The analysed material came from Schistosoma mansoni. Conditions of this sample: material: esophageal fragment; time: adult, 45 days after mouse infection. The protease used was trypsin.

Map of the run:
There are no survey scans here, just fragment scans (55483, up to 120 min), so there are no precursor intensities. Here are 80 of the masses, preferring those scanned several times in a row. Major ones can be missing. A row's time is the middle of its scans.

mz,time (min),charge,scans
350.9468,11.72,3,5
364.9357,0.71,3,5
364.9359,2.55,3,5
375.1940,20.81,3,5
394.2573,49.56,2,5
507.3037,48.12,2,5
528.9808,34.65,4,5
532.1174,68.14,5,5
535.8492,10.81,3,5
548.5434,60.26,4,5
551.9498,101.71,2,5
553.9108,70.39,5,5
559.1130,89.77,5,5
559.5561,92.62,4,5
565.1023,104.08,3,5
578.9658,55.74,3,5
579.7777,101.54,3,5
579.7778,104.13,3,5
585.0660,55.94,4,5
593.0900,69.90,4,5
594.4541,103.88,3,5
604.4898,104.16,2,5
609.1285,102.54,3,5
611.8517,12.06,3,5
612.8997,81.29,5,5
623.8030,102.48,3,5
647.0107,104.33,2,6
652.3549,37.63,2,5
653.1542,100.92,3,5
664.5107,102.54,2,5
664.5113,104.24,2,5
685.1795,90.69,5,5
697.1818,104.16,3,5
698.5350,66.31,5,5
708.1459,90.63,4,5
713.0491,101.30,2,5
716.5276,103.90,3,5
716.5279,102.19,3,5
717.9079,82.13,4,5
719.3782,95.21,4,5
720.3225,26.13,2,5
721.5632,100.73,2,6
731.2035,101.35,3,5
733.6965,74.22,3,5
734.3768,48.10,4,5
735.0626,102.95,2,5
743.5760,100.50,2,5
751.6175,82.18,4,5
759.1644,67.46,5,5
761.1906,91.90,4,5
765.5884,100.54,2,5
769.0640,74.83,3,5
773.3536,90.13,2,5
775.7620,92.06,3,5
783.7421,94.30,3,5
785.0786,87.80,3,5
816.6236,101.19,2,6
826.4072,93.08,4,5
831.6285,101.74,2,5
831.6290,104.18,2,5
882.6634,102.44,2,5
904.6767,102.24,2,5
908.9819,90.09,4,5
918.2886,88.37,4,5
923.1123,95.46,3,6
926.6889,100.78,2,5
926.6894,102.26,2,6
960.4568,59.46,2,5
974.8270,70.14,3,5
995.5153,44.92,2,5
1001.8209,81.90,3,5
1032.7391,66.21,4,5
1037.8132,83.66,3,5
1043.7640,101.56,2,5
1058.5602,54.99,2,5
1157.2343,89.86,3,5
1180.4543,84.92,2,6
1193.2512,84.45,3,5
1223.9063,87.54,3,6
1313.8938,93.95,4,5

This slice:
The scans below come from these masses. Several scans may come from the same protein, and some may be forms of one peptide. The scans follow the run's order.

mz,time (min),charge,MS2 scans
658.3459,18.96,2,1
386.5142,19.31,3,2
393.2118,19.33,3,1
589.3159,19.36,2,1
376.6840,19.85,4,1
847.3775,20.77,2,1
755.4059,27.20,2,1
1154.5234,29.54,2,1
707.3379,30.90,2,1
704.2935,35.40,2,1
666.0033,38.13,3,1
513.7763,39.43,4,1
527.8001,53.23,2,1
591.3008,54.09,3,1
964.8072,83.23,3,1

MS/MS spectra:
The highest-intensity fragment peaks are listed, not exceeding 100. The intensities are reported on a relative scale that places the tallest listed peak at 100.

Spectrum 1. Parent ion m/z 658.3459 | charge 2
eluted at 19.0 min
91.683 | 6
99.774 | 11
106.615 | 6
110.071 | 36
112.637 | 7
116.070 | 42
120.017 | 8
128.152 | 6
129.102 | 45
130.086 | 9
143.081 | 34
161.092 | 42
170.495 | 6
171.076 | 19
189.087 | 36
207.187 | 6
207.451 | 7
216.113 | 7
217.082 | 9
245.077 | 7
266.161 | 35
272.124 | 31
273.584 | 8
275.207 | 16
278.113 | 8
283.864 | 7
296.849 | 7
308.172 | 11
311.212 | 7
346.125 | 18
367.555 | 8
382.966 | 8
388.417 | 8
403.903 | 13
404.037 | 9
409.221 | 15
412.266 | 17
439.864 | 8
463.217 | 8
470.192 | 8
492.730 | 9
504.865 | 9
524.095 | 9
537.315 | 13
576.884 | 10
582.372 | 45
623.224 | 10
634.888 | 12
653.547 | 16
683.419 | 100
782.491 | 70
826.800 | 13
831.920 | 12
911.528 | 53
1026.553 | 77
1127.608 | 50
What each peak is: none
Candidates: no confident match

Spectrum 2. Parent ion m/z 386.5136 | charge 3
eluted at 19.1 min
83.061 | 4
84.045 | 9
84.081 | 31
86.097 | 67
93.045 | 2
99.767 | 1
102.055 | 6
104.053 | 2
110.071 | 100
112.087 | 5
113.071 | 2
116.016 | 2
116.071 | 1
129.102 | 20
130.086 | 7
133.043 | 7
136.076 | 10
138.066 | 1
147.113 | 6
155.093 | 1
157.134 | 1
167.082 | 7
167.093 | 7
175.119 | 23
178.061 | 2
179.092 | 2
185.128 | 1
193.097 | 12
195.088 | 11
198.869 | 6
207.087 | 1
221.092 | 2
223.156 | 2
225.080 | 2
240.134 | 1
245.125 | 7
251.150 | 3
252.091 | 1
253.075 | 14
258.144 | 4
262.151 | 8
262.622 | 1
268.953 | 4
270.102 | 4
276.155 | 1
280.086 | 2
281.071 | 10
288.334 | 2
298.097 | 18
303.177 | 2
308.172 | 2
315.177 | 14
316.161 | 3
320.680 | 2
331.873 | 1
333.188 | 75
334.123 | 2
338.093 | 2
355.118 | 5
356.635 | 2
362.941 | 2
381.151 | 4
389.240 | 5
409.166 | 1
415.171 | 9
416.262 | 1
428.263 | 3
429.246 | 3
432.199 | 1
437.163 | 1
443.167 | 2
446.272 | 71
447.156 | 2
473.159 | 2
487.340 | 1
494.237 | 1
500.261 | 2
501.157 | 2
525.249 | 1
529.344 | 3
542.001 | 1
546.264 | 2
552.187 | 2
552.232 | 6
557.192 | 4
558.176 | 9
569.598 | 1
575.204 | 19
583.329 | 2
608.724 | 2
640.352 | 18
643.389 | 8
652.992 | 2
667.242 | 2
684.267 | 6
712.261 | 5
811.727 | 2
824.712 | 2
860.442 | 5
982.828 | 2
What each peak is: {"y1": 175.119, "y2": 262.151, "y3": 333.188, "y4": 446.272, "y5": 583.329, "y6": 640.352, "y6²⁺": 320.680, "y8": 860.442, "b2": 298.097, "b3": 355.118, "b3²⁺": 178.061, "b5": 575.204, "b6": 712.261, "b6²⁺": 356.635, "y2-NH3": 245.125, "y3-H2O": 315.177, "y3-NH3": 316.161, "y4-H2O": 428.263, "y4-NH3": 429.246, "b2-H2O": 280.086, "b5-H2O": 557.192, "a1": 133.043, "a2": 270.102, "a6": 684.267, "int IA-CO": 157.134, "int HG-CO": 167.093, "int IA": 185.128, "int GY-CO": 193.097, "int HG": 195.088, "int GY": 221.092, "int HI-CO": 223.156, "int HI": 251.150, "int GHI": 308.172, "int HGYG": 415.171, "immonium L/I": 86.097, "immonium H": 110.071, "immonium R-NH3": 112.087, "immonium Y": 136.076}
Candidates:
1. C[+57.0215]HGYGHIASR (near certain, 99%)
Source protein: Putative cellular nucleic acid binding protein (A0A3Q0KTT1)

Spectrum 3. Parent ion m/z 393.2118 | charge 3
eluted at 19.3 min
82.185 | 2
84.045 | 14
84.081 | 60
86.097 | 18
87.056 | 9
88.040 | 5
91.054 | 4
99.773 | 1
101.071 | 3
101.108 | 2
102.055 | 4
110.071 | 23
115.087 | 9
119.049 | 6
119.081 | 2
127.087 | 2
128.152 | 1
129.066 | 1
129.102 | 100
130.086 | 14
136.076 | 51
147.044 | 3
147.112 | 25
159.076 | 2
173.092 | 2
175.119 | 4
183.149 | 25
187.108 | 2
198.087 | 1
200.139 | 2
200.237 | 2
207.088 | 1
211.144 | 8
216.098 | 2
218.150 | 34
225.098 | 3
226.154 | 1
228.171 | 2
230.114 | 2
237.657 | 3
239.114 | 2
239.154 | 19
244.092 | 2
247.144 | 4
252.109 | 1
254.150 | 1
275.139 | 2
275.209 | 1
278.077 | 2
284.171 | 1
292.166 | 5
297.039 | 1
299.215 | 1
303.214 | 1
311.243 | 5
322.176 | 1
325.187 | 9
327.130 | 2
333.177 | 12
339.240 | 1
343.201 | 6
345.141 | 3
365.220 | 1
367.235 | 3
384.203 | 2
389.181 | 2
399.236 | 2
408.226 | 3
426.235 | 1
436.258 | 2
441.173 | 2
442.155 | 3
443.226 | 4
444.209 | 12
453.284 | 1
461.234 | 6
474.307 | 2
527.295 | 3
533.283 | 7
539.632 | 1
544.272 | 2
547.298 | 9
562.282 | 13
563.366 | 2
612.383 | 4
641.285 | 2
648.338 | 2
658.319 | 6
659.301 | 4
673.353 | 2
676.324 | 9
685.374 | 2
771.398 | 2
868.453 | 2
What each peak is: {"y1": 147.112, "y2": 218.150, "y3": 333.177, "y4": 461.234, "y5": 562.282, "y6": 676.324, "b2": 292.166, "y1-H2O": 129.102, "y1-NH3": 130.086, "y2-H2O": 200.139, "y4-H2O": 443.226, "y4-NH3": 444.209, "y5-H2O": 544.272, "y6-H2O": 658.319, "y6-NH3": 659.301, "y7-H2O": 771.398, "y8-H2O": 868.453, "b2-NH3": 275.139, "int PIN": 325.187, "int TQD-H2O": 327.130, "int KPI": 339.240, "int TQD": 345.141, "int PINT": 426.235, "int KPIN": 453.284, "immonium Q-NH3": 84.045, "immonium K-NH3": 84.081, "immonium L/I": 86.097, "immonium N": 87.056, "immonium D": 88.040, "immonium Q": 101.071, "immonium K": 101.108, "immonium Y": 136.076}
Candidates:
1. YKPINTQDAK (near certain, 99%)
Source protein: Multifunctional fusion protein (A0A3Q0KGZ5)

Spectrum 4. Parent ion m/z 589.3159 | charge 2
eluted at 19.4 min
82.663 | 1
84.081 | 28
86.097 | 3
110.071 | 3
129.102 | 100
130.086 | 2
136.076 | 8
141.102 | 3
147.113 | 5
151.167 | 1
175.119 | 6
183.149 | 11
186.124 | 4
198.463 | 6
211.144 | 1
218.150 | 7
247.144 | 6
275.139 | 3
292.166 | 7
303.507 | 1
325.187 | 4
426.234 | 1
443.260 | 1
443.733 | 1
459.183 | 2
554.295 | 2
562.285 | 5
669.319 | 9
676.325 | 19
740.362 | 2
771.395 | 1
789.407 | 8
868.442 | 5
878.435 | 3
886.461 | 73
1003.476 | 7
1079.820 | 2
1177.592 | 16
The same neutral mass as scan 3, in a different charge state and at about the same time. Shared peaks include that scan's b2, y1, y2, y5 and y6.
What each peak is: {"y1": 147.113, "y2": 218.150, "y5": 562.285, "y6": 676.325, "y7": 789.407, "y8": 886.461, "y8²⁺": 443.733, "b2": 292.166, "y1-H2O": 129.102, "y1-NH3": 130.086, "y7-H2O": 771.395, "y8-H2O": 868.442, "b2-NH3": 275.139, "int PI-CO": 183.149, "int PI": 211.144, "int PIN": 325.187, "int PINT": 426.234, "int NTQD": 459.183, "int PINTQ": 554.295, "int PINTQD": 669.319, "immonium K-NH3": 84.081, "immonium L/I": 86.097, "immonium Y": 136.076}
Candidates:
1. YKPINTQDAK (near certain, 99%)
Source protein: Multifunctional fusion protein (A0A3Q0KGZ5)

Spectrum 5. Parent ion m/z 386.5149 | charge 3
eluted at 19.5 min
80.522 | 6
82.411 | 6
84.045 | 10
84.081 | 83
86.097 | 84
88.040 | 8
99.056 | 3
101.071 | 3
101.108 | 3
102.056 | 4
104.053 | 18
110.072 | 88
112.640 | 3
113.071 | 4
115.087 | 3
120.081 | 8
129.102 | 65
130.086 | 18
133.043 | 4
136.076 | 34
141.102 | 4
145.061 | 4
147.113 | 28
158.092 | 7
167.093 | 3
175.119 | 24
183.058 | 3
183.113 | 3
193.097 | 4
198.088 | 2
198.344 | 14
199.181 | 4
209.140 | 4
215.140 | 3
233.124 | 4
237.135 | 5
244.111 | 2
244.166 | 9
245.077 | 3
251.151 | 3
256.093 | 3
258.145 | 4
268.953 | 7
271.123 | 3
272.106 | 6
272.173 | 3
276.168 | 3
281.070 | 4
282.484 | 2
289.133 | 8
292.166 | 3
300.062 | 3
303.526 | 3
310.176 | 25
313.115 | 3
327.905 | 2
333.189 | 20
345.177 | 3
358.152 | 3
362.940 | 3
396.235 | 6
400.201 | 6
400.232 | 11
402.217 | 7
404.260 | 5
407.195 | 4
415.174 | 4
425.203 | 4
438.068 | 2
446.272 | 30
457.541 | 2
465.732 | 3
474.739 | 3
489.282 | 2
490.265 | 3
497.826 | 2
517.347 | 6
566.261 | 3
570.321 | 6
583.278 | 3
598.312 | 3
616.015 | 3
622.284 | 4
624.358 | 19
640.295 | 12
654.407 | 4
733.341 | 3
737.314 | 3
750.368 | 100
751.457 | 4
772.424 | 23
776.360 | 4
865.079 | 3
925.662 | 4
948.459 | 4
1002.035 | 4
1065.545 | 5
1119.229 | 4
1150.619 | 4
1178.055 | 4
What each peak is: {"y1": 147.113, "y2": 310.176, "y3": 425.203, "y5": 583.278, "y6": 640.295, "b2": 289.133, "b3": 402.217, "y1-H2O": 129.102, "y1-NH3": 130.086, "y2-H2O": 292.166, "y3-H2O": 407.195, "y6-H2O": 622.284, "y7-H2O": 737.314, "b2-H2O": 271.123, "b2-NH3": 272.106, "b3-NH3²⁺": 193.097, "a1": 133.043, "immonium K-NH3": 84.081, "immonium L/I": 86.097, "immonium D": 88.040, "immonium K": 101.108, "immonium Y": 136.076}
Candidates:
1. C[+57.0215]KIDGGTDYK at M+1 (very likely, 90%)
2. C[+57.0215]HGYGHIASR (long shot, 5%)
Source protein: L-lactate dehydrogenase (G4VQZ5)

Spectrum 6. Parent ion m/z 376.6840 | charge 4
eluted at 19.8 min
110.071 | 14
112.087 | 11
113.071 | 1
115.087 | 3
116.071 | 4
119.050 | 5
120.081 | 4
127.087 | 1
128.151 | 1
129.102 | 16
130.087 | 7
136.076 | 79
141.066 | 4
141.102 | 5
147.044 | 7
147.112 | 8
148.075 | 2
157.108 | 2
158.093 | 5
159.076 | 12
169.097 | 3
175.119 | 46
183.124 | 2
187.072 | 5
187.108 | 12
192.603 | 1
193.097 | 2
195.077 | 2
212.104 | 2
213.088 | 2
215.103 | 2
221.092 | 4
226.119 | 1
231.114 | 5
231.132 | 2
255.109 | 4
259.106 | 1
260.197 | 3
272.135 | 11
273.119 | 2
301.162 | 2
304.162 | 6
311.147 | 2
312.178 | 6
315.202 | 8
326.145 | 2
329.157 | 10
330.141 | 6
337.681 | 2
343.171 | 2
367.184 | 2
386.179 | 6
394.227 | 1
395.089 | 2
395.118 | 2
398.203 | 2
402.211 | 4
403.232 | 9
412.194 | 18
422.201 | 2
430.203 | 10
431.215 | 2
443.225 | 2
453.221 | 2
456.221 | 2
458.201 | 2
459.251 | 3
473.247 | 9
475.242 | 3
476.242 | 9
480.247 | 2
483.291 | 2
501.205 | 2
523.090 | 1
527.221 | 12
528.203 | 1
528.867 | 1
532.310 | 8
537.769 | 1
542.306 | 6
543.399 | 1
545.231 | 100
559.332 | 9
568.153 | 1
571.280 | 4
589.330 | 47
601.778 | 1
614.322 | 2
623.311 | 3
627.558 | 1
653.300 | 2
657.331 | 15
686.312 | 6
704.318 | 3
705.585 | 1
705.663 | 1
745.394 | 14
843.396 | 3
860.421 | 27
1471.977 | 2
What each peak is: {"y1": 175.119, "y2": 304.162, "y3": 403.232, "y4": 559.332, "y5²⁺": 337.681, "y6": 745.394, "y7": 860.421, "y8²⁺": 480.247, "b2": 272.135, "b3": 329.157, "b4": 430.203, "b5": 545.231, "b5²⁺": 273.119, "y1-H2O": 157.108, "y1-NH3": 158.093, "y4-NH3": 542.306, "y5-NH3": 657.331, "y7-NH3": 843.396, "y7-NH3²⁺": 422.201, "b2-NH3": 255.109, "b3-H2O": 311.147, "b4-H2O": 412.194, "b5-H2O": 527.221, "b5-NH3": 528.203, "a3": 301.162, "a4": 402.211, "int GT-H2O": 141.066, "int GT": 159.076, "int DA": 187.072, "int DV-CO": 187.108, "int DV": 215.103, "int ADR": 343.171, "int DADR": 458.201, "immonium R-NH3": 112.087}
Candidates:
1. RDGTDVDADRVER (near certain, 99%)
Source protein: Caspase-3 (C4Q500)

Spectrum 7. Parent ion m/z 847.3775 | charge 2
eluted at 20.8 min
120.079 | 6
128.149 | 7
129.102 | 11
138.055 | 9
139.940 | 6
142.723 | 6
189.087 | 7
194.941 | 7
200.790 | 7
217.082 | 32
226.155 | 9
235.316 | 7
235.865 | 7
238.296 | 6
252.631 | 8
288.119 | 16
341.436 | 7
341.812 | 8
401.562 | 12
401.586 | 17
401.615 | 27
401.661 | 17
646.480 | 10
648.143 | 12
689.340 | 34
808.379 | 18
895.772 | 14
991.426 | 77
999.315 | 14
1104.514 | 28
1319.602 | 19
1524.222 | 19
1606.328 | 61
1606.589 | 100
What each peak is: {"y9": 991.426, "y10": 1104.514, "y12": 1319.602, "b2": 217.082, "b3": 288.119, "y1-H2O": 129.102, "y2-H2O": 226.155, "a2": 189.087}
Candidates:
1. SEASSQIDENQSSSPK (very likely, 90%)
Source protein: Endoplasmin (Q9NHY5)

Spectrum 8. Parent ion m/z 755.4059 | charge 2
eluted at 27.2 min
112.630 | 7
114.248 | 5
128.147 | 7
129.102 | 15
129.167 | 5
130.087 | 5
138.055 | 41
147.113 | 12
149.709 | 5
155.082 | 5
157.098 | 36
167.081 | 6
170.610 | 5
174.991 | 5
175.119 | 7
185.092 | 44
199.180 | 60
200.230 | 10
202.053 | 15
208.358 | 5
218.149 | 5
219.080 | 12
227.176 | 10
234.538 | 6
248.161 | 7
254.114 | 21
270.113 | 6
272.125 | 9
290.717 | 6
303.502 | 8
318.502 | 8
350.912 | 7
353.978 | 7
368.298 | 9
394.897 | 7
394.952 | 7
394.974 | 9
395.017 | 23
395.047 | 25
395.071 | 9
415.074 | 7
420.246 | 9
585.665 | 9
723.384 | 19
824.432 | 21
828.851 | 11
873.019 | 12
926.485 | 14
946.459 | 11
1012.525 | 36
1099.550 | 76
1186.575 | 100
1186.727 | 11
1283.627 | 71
What each peak is: {"y1": 147.113, "y2": 248.161, "y4": 420.246, "y7": 723.384, "y8": 824.432, "y10": 1012.525, "y11": 1099.550, "y12": 1186.575, "y13": 1283.627, "b2": 227.176, "y1-H2O": 129.102, "y1-NH3": 130.087, "a2": 199.180, "int PS-CO": 157.098, "int PS-H2O": 167.081, "int PS": 185.092, "int PSS-H2O": 254.114, "int PSS": 272.125}
Candidates:
1. ILPSSSTTTTTATTK (near certain, 99%)
Source protein: N-terminal kinase-like protein (A0A3Q0KU05)

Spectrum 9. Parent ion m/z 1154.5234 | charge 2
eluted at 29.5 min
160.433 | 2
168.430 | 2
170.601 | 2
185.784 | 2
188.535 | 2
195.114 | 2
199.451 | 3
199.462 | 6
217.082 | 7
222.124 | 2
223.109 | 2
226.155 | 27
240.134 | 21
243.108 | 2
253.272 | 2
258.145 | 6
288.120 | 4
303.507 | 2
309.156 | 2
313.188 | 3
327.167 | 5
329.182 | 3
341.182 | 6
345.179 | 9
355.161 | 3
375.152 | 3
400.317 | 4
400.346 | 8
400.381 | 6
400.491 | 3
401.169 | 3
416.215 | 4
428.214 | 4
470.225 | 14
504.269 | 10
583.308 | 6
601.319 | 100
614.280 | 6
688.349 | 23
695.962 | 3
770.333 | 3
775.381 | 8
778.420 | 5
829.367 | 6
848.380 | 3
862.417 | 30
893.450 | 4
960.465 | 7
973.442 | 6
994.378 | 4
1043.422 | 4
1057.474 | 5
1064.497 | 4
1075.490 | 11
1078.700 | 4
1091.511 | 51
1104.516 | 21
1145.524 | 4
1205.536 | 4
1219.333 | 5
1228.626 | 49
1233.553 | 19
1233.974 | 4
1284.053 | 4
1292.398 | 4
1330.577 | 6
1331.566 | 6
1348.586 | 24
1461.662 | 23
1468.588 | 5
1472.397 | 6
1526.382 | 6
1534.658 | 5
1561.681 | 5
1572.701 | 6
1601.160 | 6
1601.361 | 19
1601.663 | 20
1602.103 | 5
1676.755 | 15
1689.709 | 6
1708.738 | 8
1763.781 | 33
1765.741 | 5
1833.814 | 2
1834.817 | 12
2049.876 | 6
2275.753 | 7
What each peak is: {"y4": 504.269, "y5": 601.319, "y6": 688.349, "y7": 775.381, "y8": 862.417, "y10": 1104.516, "y11": 1233.553, "y12": 1348.586, "y13": 1461.662, "y15": 1676.755, "y16": 1763.781, "y17": 1834.817, "b2": 258.145, "b3": 345.179, "b9": 960.465, "b10": 1075.490, "y5-H2O": 583.308, "y9-NH3": 973.442, "y12-H2O": 1330.577, "y12-NH3": 1331.566, "y14-NH3": 1572.701, "b2-H2O": 240.134, "b3-H2O": 327.167, "b6-H2O": 614.280, "b8-H2O": 829.367, "b10-H2O": 1057.474, "b16-H2O": 1689.709, "precursor-H2O²⁺": 1145.524, "int SE": 217.082, "int PK": 226.155, "int NQ": 243.108, "int SEA": 288.120, "int SPK": 313.188, "int SQI": 329.182, "int PKN[+0.9840]": 341.182, "int SEAS": 375.152, "int KSEA": 416.215, "int SPKN[+0.9840]": 428.214, "int PKN[+0.9840]E": 470.225}
Candidates:
1. EKSEASSQIDENQSSSPKN[+0.9840]EL (very likely, 95%)
Source protein: Endoplasmin (Q9NHY5)

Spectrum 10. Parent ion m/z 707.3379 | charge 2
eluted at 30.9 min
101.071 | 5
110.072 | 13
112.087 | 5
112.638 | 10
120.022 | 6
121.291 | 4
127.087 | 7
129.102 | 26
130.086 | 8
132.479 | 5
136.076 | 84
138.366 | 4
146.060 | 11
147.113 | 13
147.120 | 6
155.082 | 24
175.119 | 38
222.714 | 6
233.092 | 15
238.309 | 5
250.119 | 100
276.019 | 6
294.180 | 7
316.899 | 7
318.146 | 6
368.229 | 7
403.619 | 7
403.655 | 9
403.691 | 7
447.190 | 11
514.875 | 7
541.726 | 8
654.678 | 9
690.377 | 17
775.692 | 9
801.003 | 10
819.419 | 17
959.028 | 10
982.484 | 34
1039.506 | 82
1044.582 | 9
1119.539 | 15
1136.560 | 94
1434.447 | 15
What each peak is: {"y1": 147.113, "y6": 690.377, "y7": 819.419, "y8": 982.484, "y9": 1039.506, "y10": 1136.560, "y1-H2O": 129.102, "y1-NH3": 130.086, "y10-NH3": 1119.539, "a2": 250.119, "int PG-CO": 127.087, "int PG": 155.082, "int YPG": 318.146, "int PGYE": 447.190, "immonium Q": 101.071, "immonium Y": 136.076}
Candidates:
1. NYPGYEQNSTIK (near certain, 99%)
Source protein: Putative vesicular acetylcholine transporter (G4VPT0)

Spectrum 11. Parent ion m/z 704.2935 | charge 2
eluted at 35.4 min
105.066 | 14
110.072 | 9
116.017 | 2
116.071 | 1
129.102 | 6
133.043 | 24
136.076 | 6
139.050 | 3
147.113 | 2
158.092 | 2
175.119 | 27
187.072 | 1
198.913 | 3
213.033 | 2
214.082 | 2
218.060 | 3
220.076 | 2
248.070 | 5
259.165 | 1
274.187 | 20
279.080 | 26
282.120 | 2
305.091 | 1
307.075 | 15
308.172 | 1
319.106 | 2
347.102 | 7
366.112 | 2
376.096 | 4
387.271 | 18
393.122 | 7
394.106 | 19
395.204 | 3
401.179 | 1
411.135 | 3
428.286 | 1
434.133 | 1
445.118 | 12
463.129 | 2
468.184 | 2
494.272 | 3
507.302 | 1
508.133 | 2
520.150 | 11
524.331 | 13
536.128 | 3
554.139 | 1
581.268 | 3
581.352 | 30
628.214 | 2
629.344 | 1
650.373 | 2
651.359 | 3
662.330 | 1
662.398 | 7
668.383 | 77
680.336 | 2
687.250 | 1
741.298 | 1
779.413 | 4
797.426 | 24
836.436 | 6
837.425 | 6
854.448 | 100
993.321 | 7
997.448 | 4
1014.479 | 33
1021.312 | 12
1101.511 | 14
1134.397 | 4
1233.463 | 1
What each peak is: {"y1": 175.119, "y2": 274.187, "y3": 387.271, "y4": 524.331, "y5": 581.352, "y6": 668.383, "y7": 797.426, "y8": 854.448, "y9": 1014.479, "y10": 1101.511, "b2": 307.075, "b3": 394.106, "b4": 554.139, "b9": 1021.312, "b10": 1134.397, "b11": 1233.463, "y1-NH3": 158.092, "y4-NH3": 507.302, "y6-H2O": 650.373, "y6-NH3": 651.359, "y7-H2O": 779.413, "y8-H2O": 836.436, "y8-NH3": 837.425, "y9-NH3": 997.448, "b3-H2O": 376.096, "b4-H2O": 536.128, "a1": 116.017, "a2": 279.080, "a3": 366.112, "a9": 993.321, "int GE": 187.072, "int C[+57.0215]G": 218.060, "int SC[+57.0215]-CO": 220.076, "int SC[+57.0215]": 248.070, "int SGH": 282.120, "int SC[+57.0215]G": 305.091, "int GHI": 308.172, "int C[+57.0215]GE": 347.102, "int YSC[+57.0215]-H2O": 393.122, "int SGHI": 395.204, "int YSC[+57.0215]": 411.135, "int SC[+57.0215]GE": 434.133, "immonium H": 110.072, "immonium C(cam)": 133.043, "immonium Y": 136.076}
Candidates:
1. C[+39.9949]YSC[+57.0215]GESGHIVR (likely, 75%)
Source protein: Putative cellular nucleic acid binding protein (A0A3Q0KTT1), if the peptide is right

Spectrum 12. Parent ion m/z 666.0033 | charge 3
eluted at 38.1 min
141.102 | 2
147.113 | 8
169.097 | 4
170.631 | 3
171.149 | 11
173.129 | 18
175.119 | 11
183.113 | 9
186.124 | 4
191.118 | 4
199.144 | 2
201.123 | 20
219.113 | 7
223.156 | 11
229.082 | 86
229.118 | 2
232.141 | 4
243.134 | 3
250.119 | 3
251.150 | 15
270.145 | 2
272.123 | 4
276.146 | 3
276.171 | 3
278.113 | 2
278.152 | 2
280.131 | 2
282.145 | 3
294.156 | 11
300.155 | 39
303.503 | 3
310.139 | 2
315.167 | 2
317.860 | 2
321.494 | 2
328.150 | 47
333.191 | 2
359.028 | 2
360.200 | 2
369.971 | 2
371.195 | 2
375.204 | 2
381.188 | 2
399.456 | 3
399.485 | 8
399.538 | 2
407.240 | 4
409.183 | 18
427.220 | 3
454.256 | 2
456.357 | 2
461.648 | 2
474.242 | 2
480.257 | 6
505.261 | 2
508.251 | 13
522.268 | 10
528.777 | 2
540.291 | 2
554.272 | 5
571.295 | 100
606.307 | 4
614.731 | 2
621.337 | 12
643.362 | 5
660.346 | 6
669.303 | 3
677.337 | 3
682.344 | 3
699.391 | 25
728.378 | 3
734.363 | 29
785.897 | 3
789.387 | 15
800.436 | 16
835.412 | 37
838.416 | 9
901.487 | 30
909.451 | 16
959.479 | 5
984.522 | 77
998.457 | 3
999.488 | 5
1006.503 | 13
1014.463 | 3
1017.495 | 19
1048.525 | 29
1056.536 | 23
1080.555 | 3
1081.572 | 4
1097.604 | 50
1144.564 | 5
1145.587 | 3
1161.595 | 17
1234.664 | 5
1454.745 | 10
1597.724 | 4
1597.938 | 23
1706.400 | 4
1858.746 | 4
What each peak is: {"y1": 175.119, "y2": 232.141, "y3": 360.200, "y4": 474.242, "y5": 571.295, "y6": 699.391, "y7": 800.436, "y8": 901.487, "y9": 1048.525, "y10": 1161.595, "y13": 1454.745, "b2": 229.082, "b3": 328.150, "b4": 427.220, "y5-NH3": 554.272, "y9-CH4SO": 984.522, "y10-CH4SO": 1097.604, "y11-CH4SO": 1234.664, "b3-H2O": 310.139, "a3": 300.155, "int VDG": 272.123, "int GVH": 294.156, "int VVDG": 371.195, "int GVHL": 407.240, "int DGVH": 409.183}
Candidates:
1. [+42.0106]-GEVVDGVHLM[+15.9949]TTKPNQGR (near certain, 99%)
Source protein: Caspase-3 (C4Q500)
Another precursor seems to contribute: FANYTGATAMAGR (2+), giving b2 219.113, y6 606.307, y7 677.337, y8 734.363, y9 835.412

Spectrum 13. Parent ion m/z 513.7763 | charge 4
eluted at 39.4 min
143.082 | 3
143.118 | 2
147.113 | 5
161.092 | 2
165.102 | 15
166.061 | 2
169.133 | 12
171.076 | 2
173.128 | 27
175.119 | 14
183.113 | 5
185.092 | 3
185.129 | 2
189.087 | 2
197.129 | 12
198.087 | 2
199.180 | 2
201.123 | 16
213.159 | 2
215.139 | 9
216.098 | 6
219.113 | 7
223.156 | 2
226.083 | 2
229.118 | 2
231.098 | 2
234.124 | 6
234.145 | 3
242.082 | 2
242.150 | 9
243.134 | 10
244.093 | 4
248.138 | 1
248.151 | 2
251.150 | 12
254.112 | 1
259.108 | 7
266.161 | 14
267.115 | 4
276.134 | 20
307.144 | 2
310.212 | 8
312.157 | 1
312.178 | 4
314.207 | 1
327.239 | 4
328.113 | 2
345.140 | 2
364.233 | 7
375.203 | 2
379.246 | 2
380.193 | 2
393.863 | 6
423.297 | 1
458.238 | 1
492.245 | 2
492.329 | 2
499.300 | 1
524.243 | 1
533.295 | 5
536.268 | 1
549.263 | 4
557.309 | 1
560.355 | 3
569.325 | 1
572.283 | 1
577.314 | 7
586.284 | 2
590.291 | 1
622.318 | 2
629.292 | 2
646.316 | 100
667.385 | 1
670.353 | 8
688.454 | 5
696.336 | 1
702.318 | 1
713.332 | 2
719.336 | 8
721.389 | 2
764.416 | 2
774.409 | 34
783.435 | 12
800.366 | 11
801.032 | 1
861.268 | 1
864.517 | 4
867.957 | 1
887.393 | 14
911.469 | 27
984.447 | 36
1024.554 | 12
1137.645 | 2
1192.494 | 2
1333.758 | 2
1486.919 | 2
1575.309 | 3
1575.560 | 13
What each peak is: {"y1": 175.119, "y4": 492.245, "y5": 549.263, "y6": 646.316, "y7": 774.409, "y8": 911.469, "y9": 1024.554, "y10": 1137.645, "y10²⁺": 569.325, "y12": 1333.758, "y12²⁺": 667.385, "b2": 276.134, "b3": 375.203, "b5": 590.291, "b6": 719.336, "y6-NH3": 629.292, "b2-NH3": 259.108, "b4-H2O": 458.238, "b5-H2O": 572.283, "a2": 248.138, "int PVL": 310.212, "int TNE": 345.140, "int LLH": 364.233, "int LHK": 379.246, "int PVLL": 423.297, "int LLHK": 492.329, "int PVLLH": 560.355, "int PVLLHK": 688.454}
Candidates:
1. FQVTNEPVLLHKPGSTER (near certain, 99%)
Source protein: Multifunctional fusion protein (A0A3Q0KGZ5)

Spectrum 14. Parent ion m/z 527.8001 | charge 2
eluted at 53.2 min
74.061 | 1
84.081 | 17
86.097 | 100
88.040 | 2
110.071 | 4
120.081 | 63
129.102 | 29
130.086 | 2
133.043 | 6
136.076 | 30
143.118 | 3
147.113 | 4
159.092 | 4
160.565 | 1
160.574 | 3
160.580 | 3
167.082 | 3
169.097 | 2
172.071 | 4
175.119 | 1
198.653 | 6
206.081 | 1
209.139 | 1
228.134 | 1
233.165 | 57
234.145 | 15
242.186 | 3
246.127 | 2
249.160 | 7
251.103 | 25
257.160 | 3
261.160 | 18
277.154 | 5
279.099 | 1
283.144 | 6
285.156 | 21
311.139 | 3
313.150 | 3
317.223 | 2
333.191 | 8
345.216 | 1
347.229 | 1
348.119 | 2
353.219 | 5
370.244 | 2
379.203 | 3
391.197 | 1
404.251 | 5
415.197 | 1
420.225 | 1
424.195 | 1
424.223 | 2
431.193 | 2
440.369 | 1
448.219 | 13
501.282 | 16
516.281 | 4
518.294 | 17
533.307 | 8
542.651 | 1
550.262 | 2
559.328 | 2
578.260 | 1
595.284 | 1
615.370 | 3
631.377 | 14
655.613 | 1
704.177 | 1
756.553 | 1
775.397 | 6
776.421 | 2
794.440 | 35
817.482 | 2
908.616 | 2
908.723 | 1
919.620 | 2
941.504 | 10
What each peak is: {"y2": 234.145, "y3": 347.229, "y4": 404.251, "y5": 518.294, "y6": 631.377, "y7": 794.440, "y8": 941.504, "b2": 261.160, "b3": 424.223, "y1-H2O": 88.040, "a2": 233.165, "int NG": 172.071, "int IN": 228.134, "int LK": 242.186, "int YI-CO": 249.160, "int YI": 277.154, "int FY-CO": 283.144, "int ING": 285.156, "int FY": 311.139, "int YIN": 391.197, "int YING": 448.219, "immonium K-NH3": 84.081, "immonium L/I": 86.097, "immonium F": 120.081, "immonium Y": 136.076}
Candidates:
1. LFYINGLKS (near certain, 99%)
Source protein: Caspase-3 (C4Q500)

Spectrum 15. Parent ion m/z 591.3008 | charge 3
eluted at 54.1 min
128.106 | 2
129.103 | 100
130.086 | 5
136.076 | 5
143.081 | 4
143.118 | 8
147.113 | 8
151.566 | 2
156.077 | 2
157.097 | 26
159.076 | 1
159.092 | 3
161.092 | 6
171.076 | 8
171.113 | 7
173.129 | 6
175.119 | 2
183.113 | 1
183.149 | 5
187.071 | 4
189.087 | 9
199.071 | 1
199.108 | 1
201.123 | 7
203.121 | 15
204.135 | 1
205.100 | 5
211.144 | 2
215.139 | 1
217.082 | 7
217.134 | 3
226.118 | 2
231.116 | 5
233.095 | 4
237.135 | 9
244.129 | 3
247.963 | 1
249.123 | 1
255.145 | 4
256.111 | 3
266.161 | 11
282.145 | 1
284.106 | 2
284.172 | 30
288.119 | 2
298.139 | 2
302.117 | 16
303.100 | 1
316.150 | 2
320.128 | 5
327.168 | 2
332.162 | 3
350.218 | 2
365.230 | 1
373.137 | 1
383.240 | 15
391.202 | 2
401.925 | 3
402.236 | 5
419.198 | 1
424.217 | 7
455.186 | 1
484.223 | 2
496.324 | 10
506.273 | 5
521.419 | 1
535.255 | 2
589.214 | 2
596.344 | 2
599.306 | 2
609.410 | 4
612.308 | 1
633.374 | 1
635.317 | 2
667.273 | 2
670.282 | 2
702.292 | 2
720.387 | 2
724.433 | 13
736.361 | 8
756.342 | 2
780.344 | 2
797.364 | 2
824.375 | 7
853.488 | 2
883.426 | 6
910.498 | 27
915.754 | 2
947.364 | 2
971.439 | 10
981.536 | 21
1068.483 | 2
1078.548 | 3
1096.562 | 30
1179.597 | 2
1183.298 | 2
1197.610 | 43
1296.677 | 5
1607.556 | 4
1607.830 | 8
What each peak is: {"y1": 147.113, "y2": 284.172, "y3": 383.240, "y4": 496.324, "y5": 609.410, "y6": 724.433, "y8": 910.498, "y9": 981.536, "y10": 1096.562, "y11": 1197.610, "y11²⁺": 599.306, "y12": 1296.677, "b2": 157.097, "b3": 244.129, "y1-NH3": 130.086, "y2-H2O": 266.161, "y3-H2O": 365.230, "y10-H2O": 1078.548, "y11-H2O": 1179.597, "b3-H2O": 226.118, "b4-H2O": 327.168, "a2": 129.103, "int DA-CO": 159.076, "int ST-CO": 161.092, "int ST-H2O": 171.076, "int VT-CO": 173.129, "int VT-H2O": 183.113, "int DA": 187.071, "int ST": 189.087, "int TD-H2O": 199.071, "int VT": 201.123, "int MV-CO": 203.121, "int TM-CO": 205.100, "int TD": 217.082, "int MV": 231.116, "int TM": 233.095, "int VH": 237.135, "int TDA": 288.119, "int VTD-H2O": 298.139, "int STM-H2O": 302.117, "int VTD": 316.150, "int STM": 320.128, "int TMV": 332.162, "int IVH": 350.218, "int DAGE": 373.137, "int VSTM": 419.198}
Candidates:
1. GVSTMVTDAGEDLIVHK (near certain, 99%)
Source protein: Caspase-3 (C4Q500)
Another precursor seems to contribute: GLEFTEFSPR (2+), giving b2 171.113, y1 175.119, y4 506.273, y5 635.317, y6 736.361, y7 883.426

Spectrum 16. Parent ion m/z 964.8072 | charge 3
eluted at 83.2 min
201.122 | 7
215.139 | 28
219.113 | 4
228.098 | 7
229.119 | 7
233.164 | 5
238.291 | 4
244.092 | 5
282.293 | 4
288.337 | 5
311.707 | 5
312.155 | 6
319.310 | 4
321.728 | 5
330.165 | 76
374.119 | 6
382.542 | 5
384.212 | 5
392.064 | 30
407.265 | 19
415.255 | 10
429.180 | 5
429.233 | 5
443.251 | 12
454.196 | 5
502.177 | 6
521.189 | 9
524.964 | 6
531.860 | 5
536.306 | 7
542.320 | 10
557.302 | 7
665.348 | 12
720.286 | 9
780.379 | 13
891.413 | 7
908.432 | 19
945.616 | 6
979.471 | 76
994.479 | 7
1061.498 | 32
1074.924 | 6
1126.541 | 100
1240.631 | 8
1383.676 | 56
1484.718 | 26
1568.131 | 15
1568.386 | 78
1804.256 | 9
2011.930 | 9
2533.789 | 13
What each peak is: {"y3": 407.265, "y4": 536.306, "y5": 665.348, "y6": 780.379, "y7": 908.432, "y8": 979.471, "y9": 1126.541, "y12": 1383.676, "y13": 1484.718, "b2": 215.139, "b3": 330.165, "b4": 443.251, "b5": 542.320, "b10": 1061.498, "y7-NH3": 891.413, "b3-H2O": 312.155, "a4": 415.255, "int SI": 201.122, "int FA": 219.113, "int LD": 229.119, "int QD": 244.092, "int DEE": 374.119, "int QDEE": 502.177, "int DEEF": 521.189}
Candidates:
1. TLDLVDSTTDYALTGSIFAQDEEFIK (near certain, 99%)
Source protein: Multifunctional fusion protein (A0A3Q0KGZ5)

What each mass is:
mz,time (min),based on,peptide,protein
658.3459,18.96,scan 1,no label,-
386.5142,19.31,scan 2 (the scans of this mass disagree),C[+57.0215]HGYGHIASR,Putative cellular nucleic acid binding protein (A0A3Q0KTT1)
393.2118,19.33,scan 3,YKPINTQDAK,Multifunctional fusion protein (A0A3Q0KGZ5)
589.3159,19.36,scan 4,YKPINTQDAK,Multifunctional fusion protein (A0A3Q0KGZ5)
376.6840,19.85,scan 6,RDGTDVDADRVER,Caspase-3 (C4Q500)
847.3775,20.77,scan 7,SEASSQIDENQSSSPK,Endoplasmin (Q9NHY5)
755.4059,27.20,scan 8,ILPSSSTTTTTATTK,N-terminal kinase-like protein (A0A3Q0KU05)
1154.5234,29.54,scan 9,EKSEASSQIDENQSSSPKN[+0.9840]EL,Endoplasmin (Q9NHY5)
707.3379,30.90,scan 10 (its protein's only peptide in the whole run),NYPGYEQNSTIK,Putative vesicular acetylcholine transporter (G4VPT0) (rests on one peptide)
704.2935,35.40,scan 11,C[+39.9949]YSC[+57.0215]GESGHIVR (uncertain),"Putative cellular nucleic acid binding protein (A0A3Q0KTT1), if the peptide is right"
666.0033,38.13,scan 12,[+42.0106]-GEVVDGVHLM[+15.9949]TTKPNQGR,Caspase-3 (C4Q500)
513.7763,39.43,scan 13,FQVTNEPVLLHKPGSTER,Multifunctional fusion protein (A0A3Q0KGZ5)
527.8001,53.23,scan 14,LFYINGLKS,Caspase-3 (C4Q500)
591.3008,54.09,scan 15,GVSTMVTDAGEDLIVHK,Caspase-3 (C4Q500)
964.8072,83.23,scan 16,TLDLVDSTTDYALTGSIFAQDEEFIK,Multifunctional fusion protein (A0A3Q0KGZ5)

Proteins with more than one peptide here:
- Scans 3, 4, 13 and 16: 3 peptides of Multifunctional fusion protein (A0A3Q0KGZ5). These scans cover residues 28-45, 182-191 and 464-489 of its 535 residues.
- Scans 6, 12, 14 and 15: 4 peptides of Caspase-3 (C4Q500). These scans cover residues 2-19, 76-88, 183-199 and 288-296 of its 296 residues.
- Scans 7 and 9: 2 peptides of Endoplasmin (Q9NHY5). These scans cover residues 776-796 of its 796 residues.